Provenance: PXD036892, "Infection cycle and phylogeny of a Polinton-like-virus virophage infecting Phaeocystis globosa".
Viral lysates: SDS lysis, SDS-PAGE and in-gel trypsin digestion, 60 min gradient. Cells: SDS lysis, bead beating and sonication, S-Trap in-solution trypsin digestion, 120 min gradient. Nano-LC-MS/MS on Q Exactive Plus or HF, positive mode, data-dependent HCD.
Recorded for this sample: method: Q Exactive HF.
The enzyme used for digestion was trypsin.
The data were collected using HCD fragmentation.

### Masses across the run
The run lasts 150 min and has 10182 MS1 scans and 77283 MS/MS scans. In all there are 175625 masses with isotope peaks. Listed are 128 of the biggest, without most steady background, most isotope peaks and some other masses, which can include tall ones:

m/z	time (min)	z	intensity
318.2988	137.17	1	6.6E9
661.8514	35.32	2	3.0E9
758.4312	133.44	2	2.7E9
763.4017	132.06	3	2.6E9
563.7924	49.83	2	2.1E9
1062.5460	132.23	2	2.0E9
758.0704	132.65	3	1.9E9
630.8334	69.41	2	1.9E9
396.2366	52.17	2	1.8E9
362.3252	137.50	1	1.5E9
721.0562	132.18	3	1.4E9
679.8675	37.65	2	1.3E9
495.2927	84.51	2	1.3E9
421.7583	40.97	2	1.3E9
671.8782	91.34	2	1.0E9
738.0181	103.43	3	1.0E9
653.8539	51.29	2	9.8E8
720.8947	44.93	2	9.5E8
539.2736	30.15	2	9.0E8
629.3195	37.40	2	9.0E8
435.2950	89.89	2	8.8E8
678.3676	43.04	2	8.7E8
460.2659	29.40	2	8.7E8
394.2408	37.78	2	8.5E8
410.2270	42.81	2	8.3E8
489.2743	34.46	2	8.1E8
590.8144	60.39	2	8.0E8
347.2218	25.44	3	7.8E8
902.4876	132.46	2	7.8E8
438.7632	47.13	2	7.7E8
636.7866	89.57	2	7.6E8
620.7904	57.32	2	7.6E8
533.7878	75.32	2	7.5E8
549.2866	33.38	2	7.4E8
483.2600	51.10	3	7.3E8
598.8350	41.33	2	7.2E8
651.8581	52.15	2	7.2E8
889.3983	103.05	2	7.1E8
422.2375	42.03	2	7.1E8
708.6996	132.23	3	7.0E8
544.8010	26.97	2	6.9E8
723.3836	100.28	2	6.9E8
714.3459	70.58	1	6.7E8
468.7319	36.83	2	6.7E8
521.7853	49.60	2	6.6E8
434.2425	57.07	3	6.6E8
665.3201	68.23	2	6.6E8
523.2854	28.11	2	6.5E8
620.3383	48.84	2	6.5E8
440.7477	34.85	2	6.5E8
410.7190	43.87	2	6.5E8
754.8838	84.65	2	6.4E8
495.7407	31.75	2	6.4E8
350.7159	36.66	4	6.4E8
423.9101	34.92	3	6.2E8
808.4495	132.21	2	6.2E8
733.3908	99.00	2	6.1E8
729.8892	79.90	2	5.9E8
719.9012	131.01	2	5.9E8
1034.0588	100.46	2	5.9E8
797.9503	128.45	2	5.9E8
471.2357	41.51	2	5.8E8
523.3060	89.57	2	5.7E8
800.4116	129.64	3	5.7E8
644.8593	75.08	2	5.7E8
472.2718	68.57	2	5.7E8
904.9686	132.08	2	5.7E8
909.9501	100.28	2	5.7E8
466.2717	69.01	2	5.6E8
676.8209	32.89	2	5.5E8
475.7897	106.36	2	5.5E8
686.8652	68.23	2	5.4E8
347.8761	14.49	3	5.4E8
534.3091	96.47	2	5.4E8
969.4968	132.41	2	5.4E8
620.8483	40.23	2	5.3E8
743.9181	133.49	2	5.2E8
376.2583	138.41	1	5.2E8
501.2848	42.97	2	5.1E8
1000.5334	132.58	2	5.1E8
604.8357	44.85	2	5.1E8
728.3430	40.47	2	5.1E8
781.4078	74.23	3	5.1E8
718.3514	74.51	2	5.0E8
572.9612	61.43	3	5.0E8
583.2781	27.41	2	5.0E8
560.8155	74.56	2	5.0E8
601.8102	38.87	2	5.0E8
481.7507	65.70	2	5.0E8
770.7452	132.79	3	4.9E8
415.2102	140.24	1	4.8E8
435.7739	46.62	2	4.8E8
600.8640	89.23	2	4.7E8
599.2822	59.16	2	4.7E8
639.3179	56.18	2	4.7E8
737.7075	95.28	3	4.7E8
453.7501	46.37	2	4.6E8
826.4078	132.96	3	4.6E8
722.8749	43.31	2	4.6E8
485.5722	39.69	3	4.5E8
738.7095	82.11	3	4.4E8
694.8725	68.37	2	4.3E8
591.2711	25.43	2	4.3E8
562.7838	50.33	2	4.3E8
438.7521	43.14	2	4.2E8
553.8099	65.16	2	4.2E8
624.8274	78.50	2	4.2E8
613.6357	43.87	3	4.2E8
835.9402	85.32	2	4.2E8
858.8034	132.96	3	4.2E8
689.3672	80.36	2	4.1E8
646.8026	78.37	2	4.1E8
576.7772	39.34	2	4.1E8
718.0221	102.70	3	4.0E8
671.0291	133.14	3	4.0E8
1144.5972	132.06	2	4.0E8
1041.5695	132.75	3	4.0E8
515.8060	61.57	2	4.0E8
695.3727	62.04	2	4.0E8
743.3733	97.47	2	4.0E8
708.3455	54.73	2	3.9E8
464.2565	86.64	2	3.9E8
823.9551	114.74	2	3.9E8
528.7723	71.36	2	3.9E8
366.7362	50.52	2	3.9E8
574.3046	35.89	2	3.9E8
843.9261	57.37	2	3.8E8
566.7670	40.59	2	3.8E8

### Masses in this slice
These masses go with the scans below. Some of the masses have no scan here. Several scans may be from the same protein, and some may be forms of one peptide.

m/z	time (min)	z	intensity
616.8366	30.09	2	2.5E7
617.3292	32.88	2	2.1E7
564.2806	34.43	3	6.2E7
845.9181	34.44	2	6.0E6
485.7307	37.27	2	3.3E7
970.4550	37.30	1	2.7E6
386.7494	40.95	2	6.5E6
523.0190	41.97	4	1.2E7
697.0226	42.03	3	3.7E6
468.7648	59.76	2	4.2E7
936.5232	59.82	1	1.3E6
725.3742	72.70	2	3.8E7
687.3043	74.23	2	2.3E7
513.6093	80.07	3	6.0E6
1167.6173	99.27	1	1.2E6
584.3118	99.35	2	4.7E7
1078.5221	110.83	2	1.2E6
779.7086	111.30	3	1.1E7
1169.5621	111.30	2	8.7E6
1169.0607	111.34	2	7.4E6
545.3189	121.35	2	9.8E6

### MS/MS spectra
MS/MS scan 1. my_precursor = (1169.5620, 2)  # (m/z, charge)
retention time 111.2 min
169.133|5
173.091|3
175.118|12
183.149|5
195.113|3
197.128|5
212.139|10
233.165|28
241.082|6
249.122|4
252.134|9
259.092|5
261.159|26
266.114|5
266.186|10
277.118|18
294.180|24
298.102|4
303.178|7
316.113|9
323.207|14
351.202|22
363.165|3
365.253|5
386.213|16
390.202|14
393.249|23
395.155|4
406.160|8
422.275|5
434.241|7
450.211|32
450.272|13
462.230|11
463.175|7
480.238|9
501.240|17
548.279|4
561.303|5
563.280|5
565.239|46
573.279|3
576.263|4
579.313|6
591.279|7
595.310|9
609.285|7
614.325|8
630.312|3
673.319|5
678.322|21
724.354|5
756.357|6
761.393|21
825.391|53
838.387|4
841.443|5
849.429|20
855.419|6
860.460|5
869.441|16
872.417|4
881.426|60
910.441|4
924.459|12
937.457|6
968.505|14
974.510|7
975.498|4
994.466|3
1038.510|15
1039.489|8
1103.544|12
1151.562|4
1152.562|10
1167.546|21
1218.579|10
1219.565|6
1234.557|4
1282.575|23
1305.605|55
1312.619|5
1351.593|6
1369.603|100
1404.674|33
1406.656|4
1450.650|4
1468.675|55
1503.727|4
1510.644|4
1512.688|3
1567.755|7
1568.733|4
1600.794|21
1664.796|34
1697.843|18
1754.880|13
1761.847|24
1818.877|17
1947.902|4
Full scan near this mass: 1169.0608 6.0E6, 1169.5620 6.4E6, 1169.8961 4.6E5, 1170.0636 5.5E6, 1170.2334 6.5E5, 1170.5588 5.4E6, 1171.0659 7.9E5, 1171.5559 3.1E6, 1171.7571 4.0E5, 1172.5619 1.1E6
What each peak is:
y1	175.118
a2	233.165
b2	261.159
y2	303.178
y3-CH4SO	386.213
b3	390.202
y3	450.211
b5	576.263
y5-CH4SO	614.325
b6	673.319
y5	678.322
y6-CH4SO	761.393
y6	825.391
y7-CH4SO	860.460
y15-NH3^2	872.417
y7	924.459
Suggested sequence: IFEEGPPIVADDEVFVEM(ox)QR with an M+2 precursor
Match confidence: 95%
Protein: Acetyl-CoA carboxylase (PANT1444_LOCUS14217, A0A7S0EX54, Phaeocystis antarctica)

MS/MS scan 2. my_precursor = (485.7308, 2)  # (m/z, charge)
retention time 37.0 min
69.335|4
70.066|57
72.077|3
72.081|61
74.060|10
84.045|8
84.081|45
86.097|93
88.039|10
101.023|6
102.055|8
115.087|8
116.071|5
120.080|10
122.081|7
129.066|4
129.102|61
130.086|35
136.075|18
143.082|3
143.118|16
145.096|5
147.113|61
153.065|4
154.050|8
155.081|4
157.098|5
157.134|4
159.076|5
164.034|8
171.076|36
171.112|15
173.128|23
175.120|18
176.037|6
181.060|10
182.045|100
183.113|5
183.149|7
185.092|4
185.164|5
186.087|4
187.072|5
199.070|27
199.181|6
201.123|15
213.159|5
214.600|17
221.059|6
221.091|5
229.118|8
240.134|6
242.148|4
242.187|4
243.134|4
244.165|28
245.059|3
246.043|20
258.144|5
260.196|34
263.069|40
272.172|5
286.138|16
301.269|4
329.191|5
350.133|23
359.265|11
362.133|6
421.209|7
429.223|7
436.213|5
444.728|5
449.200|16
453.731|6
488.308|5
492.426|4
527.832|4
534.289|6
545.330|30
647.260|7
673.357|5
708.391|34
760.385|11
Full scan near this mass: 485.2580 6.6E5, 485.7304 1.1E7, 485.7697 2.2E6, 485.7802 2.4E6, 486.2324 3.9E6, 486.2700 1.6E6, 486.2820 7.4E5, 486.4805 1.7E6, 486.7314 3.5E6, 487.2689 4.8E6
What each peak is:
immonium V	72.081
immonium E-H2O	84.045
immonium K-NH3	84.081
immonium L/I	86.097
a1	88.039
immonium E	102.055
y1-H2O	129.102
y1-NH3	130.086
immonium Y	136.075
y1	147.113
b2-CH4SO	199.070
y2-H2O	242.187
b2-H2O	245.059
y2	260.196
b2	263.069
int. GEV	286.138
int. YGE	350.133
y3	359.265
b3-CH4SO	362.133
int. YGEV	449.200
prec-CH4SO^2	453.731
y4	488.308
y5	545.330
y6	708.391
Suggested sequence: DM(ox)YGEVLK
Match confidence: 99%
Protein: a variant or close relative of Acetyl-CoA carboxylase (PANT1444_LOCUS14217, A0A7S0EX54, Phaeocystis antarctica)

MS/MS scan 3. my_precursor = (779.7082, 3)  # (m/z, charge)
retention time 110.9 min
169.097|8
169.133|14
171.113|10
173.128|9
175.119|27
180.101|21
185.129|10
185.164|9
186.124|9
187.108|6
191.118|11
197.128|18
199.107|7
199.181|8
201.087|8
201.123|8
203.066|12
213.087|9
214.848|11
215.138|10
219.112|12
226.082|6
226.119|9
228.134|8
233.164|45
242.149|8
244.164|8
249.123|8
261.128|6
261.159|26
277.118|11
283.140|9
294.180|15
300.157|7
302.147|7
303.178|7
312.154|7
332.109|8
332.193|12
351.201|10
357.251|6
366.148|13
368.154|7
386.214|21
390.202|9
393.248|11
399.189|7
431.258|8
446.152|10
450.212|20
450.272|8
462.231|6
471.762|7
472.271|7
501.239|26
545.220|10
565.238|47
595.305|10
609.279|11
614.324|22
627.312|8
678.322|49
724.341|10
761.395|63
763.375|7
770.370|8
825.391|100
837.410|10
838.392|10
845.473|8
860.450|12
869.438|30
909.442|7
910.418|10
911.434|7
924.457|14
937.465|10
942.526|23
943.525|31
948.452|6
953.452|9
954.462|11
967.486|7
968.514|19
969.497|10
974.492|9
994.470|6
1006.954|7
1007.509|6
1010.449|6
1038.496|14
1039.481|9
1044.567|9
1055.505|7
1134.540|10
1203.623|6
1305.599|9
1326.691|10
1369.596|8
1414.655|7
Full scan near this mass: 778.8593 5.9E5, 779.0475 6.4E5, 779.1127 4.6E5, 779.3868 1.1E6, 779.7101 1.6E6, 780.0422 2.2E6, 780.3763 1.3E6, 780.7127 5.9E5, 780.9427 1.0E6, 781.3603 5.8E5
What each peak is:
y1	175.119
a2	233.164
b2	261.159
y2	303.178
y3-CH4SO	386.214
b3	390.202
y3	450.212
b4-H2O	501.239
y5-CH4SO	614.324
y5	678.322
y6-CH4SO	761.395
b7	770.370
y6	825.391
y16^2	909.442
y7	924.457
Suggested sequence: IFEEGPPIVADDEVFVEM(ox)QR with an M+1 precursor
Match confidence: 98%
Protein: Acetyl-CoA carboxylase (PANT1444_LOCUS14217, A0A7S0EX54, Phaeocystis antarctica)

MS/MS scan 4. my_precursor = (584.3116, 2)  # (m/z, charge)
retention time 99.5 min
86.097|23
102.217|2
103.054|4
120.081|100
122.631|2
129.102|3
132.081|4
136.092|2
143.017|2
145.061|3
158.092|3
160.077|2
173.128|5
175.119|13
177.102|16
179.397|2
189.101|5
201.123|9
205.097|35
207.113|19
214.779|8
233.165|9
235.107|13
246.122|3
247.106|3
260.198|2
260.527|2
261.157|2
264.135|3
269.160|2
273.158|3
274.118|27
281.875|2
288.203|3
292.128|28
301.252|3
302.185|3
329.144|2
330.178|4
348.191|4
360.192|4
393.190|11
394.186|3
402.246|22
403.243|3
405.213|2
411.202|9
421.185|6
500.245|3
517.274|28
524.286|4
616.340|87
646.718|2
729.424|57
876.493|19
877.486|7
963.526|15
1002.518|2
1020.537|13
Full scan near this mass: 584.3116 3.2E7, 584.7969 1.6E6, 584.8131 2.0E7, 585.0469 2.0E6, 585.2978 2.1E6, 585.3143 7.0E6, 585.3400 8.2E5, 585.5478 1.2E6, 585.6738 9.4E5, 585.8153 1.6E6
What each peak is:
immonium L/I	86.097
immonium F	120.081
int. GS	145.061
y1-NH3	158.092
y1	175.119
a2	177.102
b2	205.097
int. SF-CO	207.113
int. SF	235.107
a3	264.135
b3-H2O	274.118
y2	288.203
b3	292.128
int. VDN	329.144
int. SFI-H2O	330.178
int. SFI	348.191
y3	402.246
int. GSFI	405.213
b4-H2O	421.185
y4-NH3	500.245
y4	517.274
y5	616.340
y6	729.424
y7	876.493
y8	963.526
y9	1020.537
Suggested sequence: FGSFIVDNLR
Match confidence: 99%
Protein: a variant or close relative of Acetyl-CoA carboxylase (PANT1444_LOCUS14217, A0A7S0EX54, Phaeocystis antarctica)

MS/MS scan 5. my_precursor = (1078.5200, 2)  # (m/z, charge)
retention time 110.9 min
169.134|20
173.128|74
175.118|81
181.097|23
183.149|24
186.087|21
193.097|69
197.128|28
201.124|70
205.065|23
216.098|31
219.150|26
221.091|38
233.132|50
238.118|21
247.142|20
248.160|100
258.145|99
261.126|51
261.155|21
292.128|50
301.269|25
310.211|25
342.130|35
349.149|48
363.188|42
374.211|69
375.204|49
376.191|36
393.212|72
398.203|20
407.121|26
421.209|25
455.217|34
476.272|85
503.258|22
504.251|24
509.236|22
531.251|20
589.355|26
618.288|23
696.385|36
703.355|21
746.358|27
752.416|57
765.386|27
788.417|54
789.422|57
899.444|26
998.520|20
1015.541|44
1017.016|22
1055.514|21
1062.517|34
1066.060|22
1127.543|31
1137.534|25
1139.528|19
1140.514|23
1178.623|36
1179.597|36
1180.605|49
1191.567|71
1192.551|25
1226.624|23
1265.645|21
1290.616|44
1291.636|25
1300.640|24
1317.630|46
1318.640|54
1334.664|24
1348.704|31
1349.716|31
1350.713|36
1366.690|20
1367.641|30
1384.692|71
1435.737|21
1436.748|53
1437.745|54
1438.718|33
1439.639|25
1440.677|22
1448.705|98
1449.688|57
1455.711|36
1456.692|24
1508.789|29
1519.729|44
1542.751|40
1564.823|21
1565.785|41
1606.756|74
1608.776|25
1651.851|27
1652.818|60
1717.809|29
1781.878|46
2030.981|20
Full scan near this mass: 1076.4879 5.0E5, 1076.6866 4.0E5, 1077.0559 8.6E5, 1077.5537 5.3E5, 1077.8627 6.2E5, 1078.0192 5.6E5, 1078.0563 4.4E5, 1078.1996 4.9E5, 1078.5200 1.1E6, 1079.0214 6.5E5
What each peak is:
a2	201.124
int. SAG	216.098
y2	248.160
a3	258.145
y3	363.188
int. YVSA	421.209
y4	476.272
b5-NH3	531.251
y5	589.355
b6-NH3	618.288
y6	752.416
y7	899.444
y8-CH4SO	998.520
y8	1062.517
y9	1191.567
y10-CH4SO	1226.624
y10	1290.616
y12-CH4SO	1384.692
y12	1448.705
y13	1519.729
y14	1606.756
Suggested sequence: N(deam)LGYVSAGTVEYM(ox)YILDTK with an M+2 precursor
Match confidence: 90%
Protein: Acetyl-CoA carboxylase (PANT1444_LOCUS14217, A0A7S0EX54, Phaeocystis antarctica)

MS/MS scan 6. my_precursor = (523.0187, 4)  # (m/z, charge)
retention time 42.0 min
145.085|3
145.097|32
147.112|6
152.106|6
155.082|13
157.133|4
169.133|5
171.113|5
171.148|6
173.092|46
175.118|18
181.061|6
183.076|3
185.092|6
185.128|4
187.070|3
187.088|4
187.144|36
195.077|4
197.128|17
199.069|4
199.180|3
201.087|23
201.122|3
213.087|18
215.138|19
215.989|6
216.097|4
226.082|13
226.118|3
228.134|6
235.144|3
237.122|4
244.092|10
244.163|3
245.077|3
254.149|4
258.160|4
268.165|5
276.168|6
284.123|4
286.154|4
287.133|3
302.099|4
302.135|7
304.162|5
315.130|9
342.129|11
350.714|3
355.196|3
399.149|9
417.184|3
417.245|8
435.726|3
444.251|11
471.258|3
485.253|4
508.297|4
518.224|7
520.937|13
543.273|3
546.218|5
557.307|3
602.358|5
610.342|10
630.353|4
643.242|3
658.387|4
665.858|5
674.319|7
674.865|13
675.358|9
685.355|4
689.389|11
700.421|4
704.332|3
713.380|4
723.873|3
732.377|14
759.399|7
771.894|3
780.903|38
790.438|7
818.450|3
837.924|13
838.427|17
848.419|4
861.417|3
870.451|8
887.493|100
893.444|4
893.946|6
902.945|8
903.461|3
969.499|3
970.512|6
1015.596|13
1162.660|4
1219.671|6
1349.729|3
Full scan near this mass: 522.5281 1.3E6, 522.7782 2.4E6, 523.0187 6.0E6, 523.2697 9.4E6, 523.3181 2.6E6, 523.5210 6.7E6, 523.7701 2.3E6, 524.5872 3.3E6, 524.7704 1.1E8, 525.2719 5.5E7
What each peak is:
int. TA-CO	145.097
int. TA-H2O	155.082
int. TA	173.092
y1	175.118
int. AE-H2O	183.076
int. PD-CO	185.092
int. EG	187.070
a2	187.144
b2-H2O	197.128
int. AE	201.087
int. PD	213.087
b2	215.138
int. EN-CO	216.097
int. EN-H2O	226.082
int. EN	244.092
int. DE	245.077
b3-H2O	268.165
int. FK	276.168
int. TAE-H2O	284.123
y2-H2O	286.154
y2-NH3	287.133
int. DEG	302.099
int. TAE	302.135
y2	304.162
int. AEN	315.130
int. PDE	342.129
int. PDEG	399.149
y3	417.245
y8^2	444.251
int. PTSGK	471.258
y9^2	508.297
y14^3	520.937
int. PDEGF	546.218
y5	602.358
y11^2	610.342
y12-H2O^2	665.858
y12^2	674.865
y6	689.389
y13^2	732.377
y14-H2O^2	771.894
y14^2	780.903
y7	790.438
y15^2	837.924
y15^2 13C	838.427
y8	887.493
b17^2	893.444
b17^2 13C	893.946
y9	1015.596
y10	1162.660
y11	1219.671
Suggested sequence: ITAENPDEGFKPTSGKIER
Match confidence: 99%
Protein: Acetyl-CoA carboxylase (PANT1444_LOCUS14217, A0A7S0EX54, Phaeocystis antarctica)

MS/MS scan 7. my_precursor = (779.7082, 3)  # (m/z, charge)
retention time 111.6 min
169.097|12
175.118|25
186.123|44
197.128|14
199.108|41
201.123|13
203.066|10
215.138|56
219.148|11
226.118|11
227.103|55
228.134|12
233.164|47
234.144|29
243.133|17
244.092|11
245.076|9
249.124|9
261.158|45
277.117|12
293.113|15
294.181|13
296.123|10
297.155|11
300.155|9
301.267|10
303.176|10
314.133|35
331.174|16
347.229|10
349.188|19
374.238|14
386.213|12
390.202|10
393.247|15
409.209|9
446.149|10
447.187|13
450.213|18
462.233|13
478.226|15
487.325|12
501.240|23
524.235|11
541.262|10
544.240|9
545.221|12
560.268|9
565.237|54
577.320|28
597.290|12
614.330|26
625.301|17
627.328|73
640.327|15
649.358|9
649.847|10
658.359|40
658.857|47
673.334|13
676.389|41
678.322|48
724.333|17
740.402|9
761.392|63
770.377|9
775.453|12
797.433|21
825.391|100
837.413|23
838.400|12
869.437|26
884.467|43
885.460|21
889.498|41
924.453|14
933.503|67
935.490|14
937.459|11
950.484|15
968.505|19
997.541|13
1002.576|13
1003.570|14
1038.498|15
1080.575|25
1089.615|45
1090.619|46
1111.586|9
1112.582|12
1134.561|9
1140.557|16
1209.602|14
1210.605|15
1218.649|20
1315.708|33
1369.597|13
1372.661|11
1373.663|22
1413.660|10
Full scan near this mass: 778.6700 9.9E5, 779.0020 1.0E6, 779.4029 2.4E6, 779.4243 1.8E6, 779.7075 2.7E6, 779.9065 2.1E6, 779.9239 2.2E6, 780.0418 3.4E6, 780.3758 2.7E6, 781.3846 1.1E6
What each peak is:
y1	175.118
a2	233.164
b2	261.158
y2	303.176
y3-CH4SO	386.213
b3	390.202
y3	450.213
b4-H2O	501.240
y5	678.322
y6-CH4SO	761.392
b7	770.377
y6	825.391
y7	924.453
Suggested sequence: IFEEGPPIVADDEVFVEM(ox)QR with an M+1 precursor
Match confidence: 90%
Protein: Acetyl-CoA carboxylase (PANT1444_LOCUS14217, A0A7S0EX54, Phaeocystis antarctica)

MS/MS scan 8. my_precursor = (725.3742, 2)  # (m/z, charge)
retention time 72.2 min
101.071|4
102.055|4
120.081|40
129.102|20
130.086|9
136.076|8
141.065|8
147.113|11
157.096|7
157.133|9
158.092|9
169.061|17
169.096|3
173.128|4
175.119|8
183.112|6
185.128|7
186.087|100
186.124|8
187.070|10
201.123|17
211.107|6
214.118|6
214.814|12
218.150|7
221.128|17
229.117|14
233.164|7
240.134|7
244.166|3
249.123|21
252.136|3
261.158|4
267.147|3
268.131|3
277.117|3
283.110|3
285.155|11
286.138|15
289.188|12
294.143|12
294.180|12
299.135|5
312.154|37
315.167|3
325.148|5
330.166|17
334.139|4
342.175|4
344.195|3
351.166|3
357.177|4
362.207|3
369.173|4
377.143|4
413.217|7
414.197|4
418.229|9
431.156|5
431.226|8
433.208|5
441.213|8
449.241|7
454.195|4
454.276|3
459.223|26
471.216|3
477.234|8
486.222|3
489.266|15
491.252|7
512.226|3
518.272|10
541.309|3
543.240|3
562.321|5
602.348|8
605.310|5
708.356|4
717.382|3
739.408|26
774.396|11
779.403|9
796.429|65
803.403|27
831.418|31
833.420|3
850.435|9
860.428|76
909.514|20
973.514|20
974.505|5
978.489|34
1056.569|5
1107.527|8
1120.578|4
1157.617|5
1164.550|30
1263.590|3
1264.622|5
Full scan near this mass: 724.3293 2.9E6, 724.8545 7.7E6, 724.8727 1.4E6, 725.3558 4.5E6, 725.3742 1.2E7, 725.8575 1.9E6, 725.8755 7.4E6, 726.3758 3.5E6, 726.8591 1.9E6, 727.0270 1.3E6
What each peak is:
a1	102.055
immonium F	120.081
y1-NH3	158.092
y1	175.119
a2	201.123
b2-H2O	211.107
b2	229.117
int. PTS-H2O	268.131
int. PTS	286.138
b3-H2O	312.154
b3	330.166
int. TFI-H2O	344.195
int. TFI	362.207
a4	449.241
y4-CH4SO	454.276
b4-H2O	459.223
b4	477.234
y4	518.272
y5-CH4SO	541.309
y5	605.310
y7-CH4SO	739.408
y8-CH4SO	796.429
y7	803.403
y8	860.428
y9-CH4SO	909.514
y9	973.514
y10	1120.578
Suggested sequence: EVTFIGPTSPVM(ox)R
Match confidence: 99%
Protein: Acetyl-CoA carboxylase (PANT1444_LOCUS14217, A0A7S0EX54, Phaeocystis antarctica)

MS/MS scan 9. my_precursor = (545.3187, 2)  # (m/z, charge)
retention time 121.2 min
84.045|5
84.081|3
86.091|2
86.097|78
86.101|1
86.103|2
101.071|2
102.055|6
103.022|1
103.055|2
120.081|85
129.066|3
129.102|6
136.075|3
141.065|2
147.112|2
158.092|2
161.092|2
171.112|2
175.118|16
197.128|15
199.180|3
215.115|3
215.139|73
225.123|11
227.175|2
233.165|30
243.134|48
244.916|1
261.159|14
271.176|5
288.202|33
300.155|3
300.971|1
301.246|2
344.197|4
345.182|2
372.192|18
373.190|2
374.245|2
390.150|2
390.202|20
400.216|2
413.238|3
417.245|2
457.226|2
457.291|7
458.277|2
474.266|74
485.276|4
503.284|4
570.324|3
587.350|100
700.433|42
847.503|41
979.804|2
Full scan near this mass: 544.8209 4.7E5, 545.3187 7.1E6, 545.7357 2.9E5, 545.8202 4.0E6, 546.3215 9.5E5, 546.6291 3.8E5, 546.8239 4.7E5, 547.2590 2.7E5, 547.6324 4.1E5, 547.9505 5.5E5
What each peak is:
immonium E-H2O	84.045
immonium L/I	86.097
a1	102.055
immonium F	120.081
y1-NH3	158.092
int. LG	171.112
y1	175.118
int. IL-CO	199.180
a2	215.139
b2-H2O	225.123
int. IL	227.175
int. LF-CO	233.165
b2	243.134
int. LF	261.159
y2-NH3	271.176
y2	288.202
int. LGE	300.155
b3-H2O	372.192
int. LFI	374.245
b3	390.202
y3-NH3	400.216
int. ILGE	413.238
y3	417.245
y4	474.266
b4-H2O	485.276
b4	503.284
y5-NH3	570.324
y5	587.350
y6	700.433
y7	847.503
Suggested sequence: ELFILGEIR
Match confidence: 99%
Protein: Acetyl-CoA carboxylase (PANT1444_LOCUS14217, A0A7S0EX54, Phaeocystis antarctica)

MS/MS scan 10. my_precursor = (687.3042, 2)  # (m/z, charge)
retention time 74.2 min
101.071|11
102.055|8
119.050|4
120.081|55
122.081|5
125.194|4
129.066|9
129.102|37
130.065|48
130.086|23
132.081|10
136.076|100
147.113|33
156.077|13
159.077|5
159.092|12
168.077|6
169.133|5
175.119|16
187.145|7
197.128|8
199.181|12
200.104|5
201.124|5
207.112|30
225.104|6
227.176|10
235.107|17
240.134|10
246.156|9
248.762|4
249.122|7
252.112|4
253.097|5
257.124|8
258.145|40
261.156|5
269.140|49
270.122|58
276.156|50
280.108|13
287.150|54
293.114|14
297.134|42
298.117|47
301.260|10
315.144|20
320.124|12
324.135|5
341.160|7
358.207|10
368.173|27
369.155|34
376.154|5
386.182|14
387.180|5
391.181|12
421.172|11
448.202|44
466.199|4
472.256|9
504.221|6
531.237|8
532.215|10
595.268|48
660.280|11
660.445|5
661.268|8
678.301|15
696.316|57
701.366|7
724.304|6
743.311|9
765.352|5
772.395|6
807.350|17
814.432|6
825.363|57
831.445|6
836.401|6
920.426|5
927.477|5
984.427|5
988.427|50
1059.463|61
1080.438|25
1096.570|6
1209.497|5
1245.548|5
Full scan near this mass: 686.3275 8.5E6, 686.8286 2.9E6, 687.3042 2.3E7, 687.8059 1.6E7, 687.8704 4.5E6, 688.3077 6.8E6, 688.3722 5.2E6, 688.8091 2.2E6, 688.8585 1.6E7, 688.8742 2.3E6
What each peak is:
a1	101.071
immonium E	102.055
immonium F	120.081
y1-H2O	129.102
y1-NH3	130.086
immonium Y	136.076
y1	147.113
immonium W	159.092
int. AY-CO	207.112
int. AY	235.107
int. TF	249.122
y2-H2O	258.145
y2	276.156
a2	287.150
int. YE	293.114
b2-H2O	297.134
b2-NH3	298.117
b2	315.144
int. FGD	320.124
b3-H2O	368.173
b3-NH3	369.155
b3	386.182
y3	391.181
int. TFGD	421.172
y4	448.202
b4-H2O	531.237
b4-NH3	532.215
y5	595.268
b5-H2O	660.280
b5-NH3	661.268
b5	678.301
y6	696.316
y7-H2O	807.350
y7	825.363
y8	988.427
y9	1059.463
b9-H2O	1080.438
b10-H2O	1209.497
y10	1245.548
Suggested sequence: QWAYETFGDEK
Match confidence: 99%
Protein: Acetyl-CoA carboxylase (PANT1444_LOCUS14217, A0A7S0EX54, Phaeocystis antarctica)

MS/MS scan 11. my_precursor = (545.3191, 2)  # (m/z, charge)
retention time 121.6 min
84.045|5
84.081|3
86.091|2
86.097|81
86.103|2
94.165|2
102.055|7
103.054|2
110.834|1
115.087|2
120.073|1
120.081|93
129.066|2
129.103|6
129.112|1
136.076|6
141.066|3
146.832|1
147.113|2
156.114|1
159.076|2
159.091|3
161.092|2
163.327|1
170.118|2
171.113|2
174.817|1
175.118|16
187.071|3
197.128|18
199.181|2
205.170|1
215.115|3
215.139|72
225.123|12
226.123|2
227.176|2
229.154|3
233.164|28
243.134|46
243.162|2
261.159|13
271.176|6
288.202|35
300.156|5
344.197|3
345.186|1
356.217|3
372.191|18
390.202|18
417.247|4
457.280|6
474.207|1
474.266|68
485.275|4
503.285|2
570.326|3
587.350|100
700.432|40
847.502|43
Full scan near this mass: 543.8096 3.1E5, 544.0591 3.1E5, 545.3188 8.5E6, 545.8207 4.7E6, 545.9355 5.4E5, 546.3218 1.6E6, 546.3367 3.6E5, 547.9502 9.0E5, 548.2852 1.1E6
The same precursor as scan 9 and at about the same time. Recurring here: that scan's b4, y1, y2, y3, y4, y5, y6 and y7.
What each peak is:
immonium E-H2O	84.045
immonium L/I	86.097
a1	102.055
immonium F	120.081
immonium R	129.112
int. GE-CO	159.076
int. LG	171.113
y1	175.118
int. GE	187.071
int. IL-CO	199.181
a2	215.139
b2-H2O	225.123
int. IL	227.176
int. LF-CO	233.164
b2	243.134
int. LF	261.159
y2-NH3	271.176
y2	288.202
int. LGE	300.156
b3-H2O	372.191
b3	390.202
y3	417.247
y4	474.266
b4-H2O	485.275
b4	503.285
y5-NH3	570.326
y5	587.350
y6	700.432
y7	847.502
Suggested sequence: ELFILGEIR
Match confidence: 99%
Protein: Acetyl-CoA carboxylase (PANT1444_LOCUS14217, A0A7S0EX54, Phaeocystis antarctica)

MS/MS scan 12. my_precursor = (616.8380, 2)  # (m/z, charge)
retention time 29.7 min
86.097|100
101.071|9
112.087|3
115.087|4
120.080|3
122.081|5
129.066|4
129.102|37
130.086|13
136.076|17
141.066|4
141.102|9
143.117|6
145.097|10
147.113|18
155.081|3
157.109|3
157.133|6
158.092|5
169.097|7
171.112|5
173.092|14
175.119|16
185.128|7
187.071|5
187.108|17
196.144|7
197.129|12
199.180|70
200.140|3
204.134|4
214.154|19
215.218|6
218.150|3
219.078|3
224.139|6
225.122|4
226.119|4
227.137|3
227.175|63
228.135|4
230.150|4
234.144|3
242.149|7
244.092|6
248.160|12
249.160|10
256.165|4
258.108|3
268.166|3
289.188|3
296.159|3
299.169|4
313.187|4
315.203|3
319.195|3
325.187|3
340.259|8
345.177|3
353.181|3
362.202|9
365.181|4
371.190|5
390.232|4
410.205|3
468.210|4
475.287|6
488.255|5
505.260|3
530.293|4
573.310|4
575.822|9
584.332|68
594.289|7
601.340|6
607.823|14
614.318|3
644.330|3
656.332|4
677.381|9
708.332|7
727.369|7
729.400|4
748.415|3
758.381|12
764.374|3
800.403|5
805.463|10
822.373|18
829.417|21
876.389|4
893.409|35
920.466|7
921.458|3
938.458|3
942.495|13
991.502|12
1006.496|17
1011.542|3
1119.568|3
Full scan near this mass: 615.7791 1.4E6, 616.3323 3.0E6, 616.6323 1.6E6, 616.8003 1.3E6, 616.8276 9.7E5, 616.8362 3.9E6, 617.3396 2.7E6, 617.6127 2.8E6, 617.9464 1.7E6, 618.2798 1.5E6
What each peak is:
immonium L/I	86.097
y1-H2O	129.102
y1-NH3	130.086
y1	147.113
a2	199.180
b2	227.175
y2-H2O	230.150
y2	248.160
int. IAN	299.169
y3	319.195
b3	340.259
y4	390.232
y6-CH4SO	530.293
y6	594.289
prec-H2O^2	607.823
y7-CH4SO	644.330
y7	708.332
y8-CH4SO	758.381
y8	822.373
y9-CH4SO	829.417
y9-NH3	876.389
y9	893.409
y10-CH4SO	942.495
y10	1006.496
y11	1119.568
Suggested sequence: ILIANNGM(ox)AATK
Match confidence: 99%
Protein: Acetyl-CoA carboxylase (PANT1444_LOCUS14217, A0A7S0EX54, Phaeocystis antarctica)

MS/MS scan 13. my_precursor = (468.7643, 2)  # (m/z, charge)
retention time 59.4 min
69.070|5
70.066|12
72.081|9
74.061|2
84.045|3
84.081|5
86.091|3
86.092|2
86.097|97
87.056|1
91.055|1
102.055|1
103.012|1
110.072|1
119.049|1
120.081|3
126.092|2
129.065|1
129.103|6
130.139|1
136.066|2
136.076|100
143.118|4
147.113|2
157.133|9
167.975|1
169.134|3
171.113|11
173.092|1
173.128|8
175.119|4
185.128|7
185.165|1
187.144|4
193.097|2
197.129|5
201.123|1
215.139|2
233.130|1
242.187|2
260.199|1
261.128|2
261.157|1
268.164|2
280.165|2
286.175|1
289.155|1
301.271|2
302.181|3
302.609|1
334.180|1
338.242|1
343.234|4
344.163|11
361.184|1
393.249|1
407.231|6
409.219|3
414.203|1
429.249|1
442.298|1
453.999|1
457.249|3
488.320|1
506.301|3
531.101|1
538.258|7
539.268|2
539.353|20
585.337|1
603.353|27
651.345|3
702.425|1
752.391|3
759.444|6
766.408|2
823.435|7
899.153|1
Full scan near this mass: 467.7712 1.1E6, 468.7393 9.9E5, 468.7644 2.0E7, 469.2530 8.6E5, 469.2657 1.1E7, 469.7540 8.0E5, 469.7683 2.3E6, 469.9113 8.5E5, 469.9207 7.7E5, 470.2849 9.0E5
What each peak is:
immonium P	70.066
immonium V	72.081
immonium K-NH3	84.081
immonium L/I	86.097
y1-H2O	129.103
immonium Y	136.076
a2	143.118
y1	147.113
int. PV-CO	169.134
b2	171.113
int. PV	197.129
int. M(ox)L-CO	233.130
y2-H2O	242.187
y2	260.199
int. M(ox)L	261.128
y5^2	302.181
b3	334.180
y3-CH4SO	343.234
int. PVM(ox)	344.163
y3	407.231
int. PVM(ox)L	457.249
y4	506.301
y5-CH4SO	539.353
y5	603.353
y7-CH4SO	759.444
y6	766.408
y7	823.435
Suggested sequence: IGYPVM(ox)LK
Match confidence: 99%
Protein: Acetyl-CoA carboxylase (PANT1444_LOCUS14217, A0A7S0EX54, Phaeocystis antarctica)

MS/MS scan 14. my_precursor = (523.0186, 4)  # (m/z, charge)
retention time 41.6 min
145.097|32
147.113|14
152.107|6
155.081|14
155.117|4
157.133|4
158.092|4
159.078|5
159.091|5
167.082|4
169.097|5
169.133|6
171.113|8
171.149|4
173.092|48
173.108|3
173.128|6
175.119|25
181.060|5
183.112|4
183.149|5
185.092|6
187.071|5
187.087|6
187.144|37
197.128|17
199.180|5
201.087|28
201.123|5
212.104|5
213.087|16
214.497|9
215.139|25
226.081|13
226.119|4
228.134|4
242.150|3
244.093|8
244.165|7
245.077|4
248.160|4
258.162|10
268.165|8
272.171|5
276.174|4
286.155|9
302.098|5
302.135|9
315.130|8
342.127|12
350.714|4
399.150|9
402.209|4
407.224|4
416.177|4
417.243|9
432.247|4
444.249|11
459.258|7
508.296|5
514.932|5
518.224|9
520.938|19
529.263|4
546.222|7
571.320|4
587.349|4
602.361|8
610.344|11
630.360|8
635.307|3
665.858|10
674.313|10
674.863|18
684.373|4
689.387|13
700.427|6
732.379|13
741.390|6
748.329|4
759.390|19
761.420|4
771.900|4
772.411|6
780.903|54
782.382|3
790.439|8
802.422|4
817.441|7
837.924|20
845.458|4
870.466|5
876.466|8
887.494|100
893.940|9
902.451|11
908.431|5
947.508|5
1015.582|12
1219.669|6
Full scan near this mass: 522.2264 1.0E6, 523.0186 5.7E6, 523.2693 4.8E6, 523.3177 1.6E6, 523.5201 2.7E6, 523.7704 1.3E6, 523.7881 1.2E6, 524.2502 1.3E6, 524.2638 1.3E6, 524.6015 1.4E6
Same precursor as scan 6 and at about the same time. Shared peaks include scan 6's y9^2, y11, y11^2, y12^2, y13^2, y14^2, y14^3 and y15^2.
What each peak is:
int. TA-CO	145.097
int. TA-H2O	155.081
y1-NH3	158.092
int. EG-CO	159.078
int. TA	173.092
y1	175.119
int. PD-CO	185.092
int. EG	187.071
a2	187.144
b2-H2O	197.128
int. AE	201.087
int. NP	212.104
int. PD	213.087
b2	215.139
int. EN-H2O	226.081
int. EN	244.093
int. DE	245.077
b3-H2O	268.165
y2-H2O	286.155
int. DEG	302.098
int. TAE	302.135
int. AEN	315.130
int. PDE	342.127
int. PDEG	399.150
y11^3	407.224
int. TAEN	416.177
y3	417.243
y8^2	444.249
y9^2	508.296
y14^3	520.938
b5	529.263
int. PDEGF	546.222
y5	602.361
y11^2	610.344
y12-H2O^2	665.858
int. PDEGFK	674.313
y12^2	674.863
y6	689.387
y13^2	732.379
y14-H2O^2	771.900
y14^2	780.903
y7	790.439
y15^2	837.924
y8-NH3	870.466
y8	887.494
y16-NH3^2	893.940
y16^2	902.451
y9	1015.582
y11	1219.669
Suggested sequence: ITAENPDEGFKPTSGKIER
Match confidence: 99%
Protein: Acetyl-CoA carboxylase (PANT1444_LOCUS14217, A0A7S0EX54, Phaeocystis antarctica)

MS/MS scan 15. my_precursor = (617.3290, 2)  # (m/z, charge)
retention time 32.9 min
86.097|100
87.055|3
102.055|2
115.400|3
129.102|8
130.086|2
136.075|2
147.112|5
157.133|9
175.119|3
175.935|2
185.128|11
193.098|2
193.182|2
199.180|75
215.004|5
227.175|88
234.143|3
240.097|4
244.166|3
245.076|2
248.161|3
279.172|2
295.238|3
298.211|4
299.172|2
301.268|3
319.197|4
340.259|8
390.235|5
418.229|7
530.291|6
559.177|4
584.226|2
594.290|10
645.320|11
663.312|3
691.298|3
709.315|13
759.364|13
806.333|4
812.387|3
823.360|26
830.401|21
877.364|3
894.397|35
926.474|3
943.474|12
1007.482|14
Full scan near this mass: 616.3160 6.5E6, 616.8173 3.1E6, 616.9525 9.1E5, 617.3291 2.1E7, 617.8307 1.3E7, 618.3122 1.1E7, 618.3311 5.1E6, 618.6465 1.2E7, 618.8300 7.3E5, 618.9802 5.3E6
Against scan 12, this peptide measures about 0.98 Da heavier. Shared peaks include that scan's b2, b3, y1, y2, y3, y4 and y6. Moved by the same mass: scan 12's y7 to 709.315, y8 to 823.360, y9 to 894.397, y10 to 1007.482.
What each peak is:
immonium L/I	86.097
immonium N	87.055
y1-H2O	129.102
y1-NH3	130.086
y1	147.112
int. IA-CO	157.133
int. IA	185.128
a2	199.180
b2	227.175
y2	248.161
int. LIA	298.211
int. IAN	299.172
y3	319.197
b3	340.259
y4	390.235
y6-CH4SO	530.291
y6	594.290
y7-CH4SO	645.320
y7	709.315
y8-CH4SO	759.364
y8-NH3	806.333
y8	823.360
y9-CH4SO	830.401
y9-NH3	877.364
y9	894.397
y10	1007.482
Suggested sequence: ILIANN(deam)GM(ox)AATK
Match confidence: 99%
Protein: Acetyl-CoA carboxylase (PANT1444_LOCUS14217, A0A7S0EX54, Phaeocystis antarctica)

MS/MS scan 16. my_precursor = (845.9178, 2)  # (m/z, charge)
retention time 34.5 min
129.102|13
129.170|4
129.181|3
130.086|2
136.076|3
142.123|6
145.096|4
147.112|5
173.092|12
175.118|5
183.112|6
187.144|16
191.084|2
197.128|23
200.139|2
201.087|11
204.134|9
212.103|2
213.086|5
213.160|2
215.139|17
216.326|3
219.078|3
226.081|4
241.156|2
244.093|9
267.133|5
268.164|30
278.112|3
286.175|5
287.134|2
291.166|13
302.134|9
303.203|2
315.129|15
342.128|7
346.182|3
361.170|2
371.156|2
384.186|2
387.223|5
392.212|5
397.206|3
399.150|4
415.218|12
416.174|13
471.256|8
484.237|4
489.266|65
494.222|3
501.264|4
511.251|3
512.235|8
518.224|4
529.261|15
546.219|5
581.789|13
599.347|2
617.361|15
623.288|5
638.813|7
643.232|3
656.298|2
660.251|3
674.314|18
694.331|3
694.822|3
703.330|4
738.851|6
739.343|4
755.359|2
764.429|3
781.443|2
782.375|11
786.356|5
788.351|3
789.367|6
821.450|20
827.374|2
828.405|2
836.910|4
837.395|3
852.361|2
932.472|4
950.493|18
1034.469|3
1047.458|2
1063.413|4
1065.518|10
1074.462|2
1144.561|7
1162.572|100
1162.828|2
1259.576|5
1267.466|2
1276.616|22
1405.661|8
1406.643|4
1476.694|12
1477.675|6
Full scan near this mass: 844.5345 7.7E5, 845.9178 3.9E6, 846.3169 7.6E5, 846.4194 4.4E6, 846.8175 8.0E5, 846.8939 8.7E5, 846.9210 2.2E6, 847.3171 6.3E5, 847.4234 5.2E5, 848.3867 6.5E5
Against scan 14, this peptide measures about 398.22 Da lighter. Recurring here: scan 14's b2 and b5. Moved by the same mass: that scan's y5 to 204.134 (y2 here), y6 to 291.166 (y3 here), y7 to 392.212 (y4 here), y8 to 489.266 (y5 here), y9 to 617.361 (y6 here).
What each peak is:
y1-H2O	129.102
y1-NH3	130.086
int. TA-CO	145.096
y1	147.112
int. TA	173.092
a2	187.144
b2-H2O	197.128
int. AE	201.087
y2	204.134
int. NP	212.103
int. PD	213.086
b2	215.139
int. EN-H2O	226.081
int. EN	244.093
b3-H2O	268.164
b3	286.175
y3	291.166
int. TAE	302.134
int. AEN	315.129
int. PDE	342.128
a4	387.223
y4	392.212
b4-H2O	397.206
int. PDEG	399.150
b4	415.218
int. TAEN	416.174
y5-H2O	471.256
y5	489.266
a5	501.264
b5-H2O	511.251
b5-NH3	512.235
b5	529.261
int. PDEGF	546.219
y11^2	581.789
y6-H2O	599.347
y6	617.361
y12^2	638.813
int. PDEGFK	674.314
y13-H2O^2	694.331
y13-NH3^2	694.822
y13^2	703.330
y14^2	738.851
y7	764.429
y15^2	789.367
y8	821.450
prec-H2O^2	836.910
prec-NH3^2	837.395
y9	950.493
y10	1065.518
b10	1074.462
y11-H2O	1144.561
y11	1162.572
y12-NH3	1259.576
y12	1276.616
y13	1405.661
y14	1476.694
Suggested sequence: ITAENPDEGFKPTSGK
Match confidence: 99%
Protein: Acetyl-CoA carboxylase (PANT1444_LOCUS14217, A0A7S0EX54, Phaeocystis antarctica)

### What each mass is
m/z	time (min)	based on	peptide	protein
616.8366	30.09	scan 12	ILIANNGM(ox)AATK	Acetyl-CoA carboxylase (A0A7S0EX54)
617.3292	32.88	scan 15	ILIANN(deam)GM(ox)AATK	Acetyl-CoA carboxylase (A0A7S0EX54)
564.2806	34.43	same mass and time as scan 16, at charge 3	ITAENPDEGFKPTSGK	Acetyl-CoA carboxylase (A0A7S0EX54)
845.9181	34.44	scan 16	ITAENPDEGFKPTSGK	Acetyl-CoA carboxylase (A0A7S0EX54)
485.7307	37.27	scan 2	DM(ox)YGEVLK	a variant or close relative of Acetyl-CoA carboxylase (A0A7S0EX54)
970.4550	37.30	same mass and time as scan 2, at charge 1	DM(ox)YGEVLK	a variant or close relative of Acetyl-CoA carboxylase (A0A7S0EX54)
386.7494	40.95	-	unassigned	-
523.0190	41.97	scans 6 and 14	ITAENPDEGFKPTSGKIER	Acetyl-CoA carboxylase (A0A7S0EX54)
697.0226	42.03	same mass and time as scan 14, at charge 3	ITAENPDEGFKPTSGKIER	Acetyl-CoA carboxylase (A0A7S0EX54)
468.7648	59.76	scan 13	IGYPVM(ox)LK	Acetyl-CoA carboxylase (A0A7S0EX54)
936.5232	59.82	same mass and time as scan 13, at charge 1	IGYPVM(ox)LK	Acetyl-CoA carboxylase (A0A7S0EX54)
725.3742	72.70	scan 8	EVTFIGPTSPVM(ox)R	Acetyl-CoA carboxylase (A0A7S0EX54)
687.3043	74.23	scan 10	QWAYETFGDEK	Acetyl-CoA carboxylase (A0A7S0EX54)
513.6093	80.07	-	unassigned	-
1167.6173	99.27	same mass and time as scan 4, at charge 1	FGSFIVDNLR	a variant or close relative of Acetyl-CoA carboxylase (A0A7S0EX54)
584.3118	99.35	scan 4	FGSFIVDNLR	a variant or close relative of Acetyl-CoA carboxylase (A0A7S0EX54)
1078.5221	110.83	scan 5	N(deam)LGYVSAGTVEYM(ox)YILDTK with an M+2 precursor	Acetyl-CoA carboxylase (A0A7S0EX54)
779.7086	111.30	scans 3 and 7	IFEEGPPIVADDEVFVEM(ox)QR with an M+1 precursor	Acetyl-CoA carboxylase (A0A7S0EX54)
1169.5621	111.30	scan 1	IFEEGPPIVADDEVFVEM(ox)QR with an M+2 precursor	Acetyl-CoA carboxylase (A0A7S0EX54)
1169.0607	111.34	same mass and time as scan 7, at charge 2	IFEEGPPIVADDEVFVEM(ox)QR with an M+1 precursor	Acetyl-CoA carboxylase (A0A7S0EX54)
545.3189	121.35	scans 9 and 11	ELFILGEIR	Acetyl-CoA carboxylase (A0A7S0EX54)

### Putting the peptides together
- Scans 1, 2, 3, 4, 5, 6, 7, 8, 9, 10, 11, 12, 13, 14, 15 and 16: 11 peptides of Acetyl-CoA carboxylase (PANT1444_LOCUS14217, A0A7S0EX54, Phaeocystis antarctica) or of its close relatives.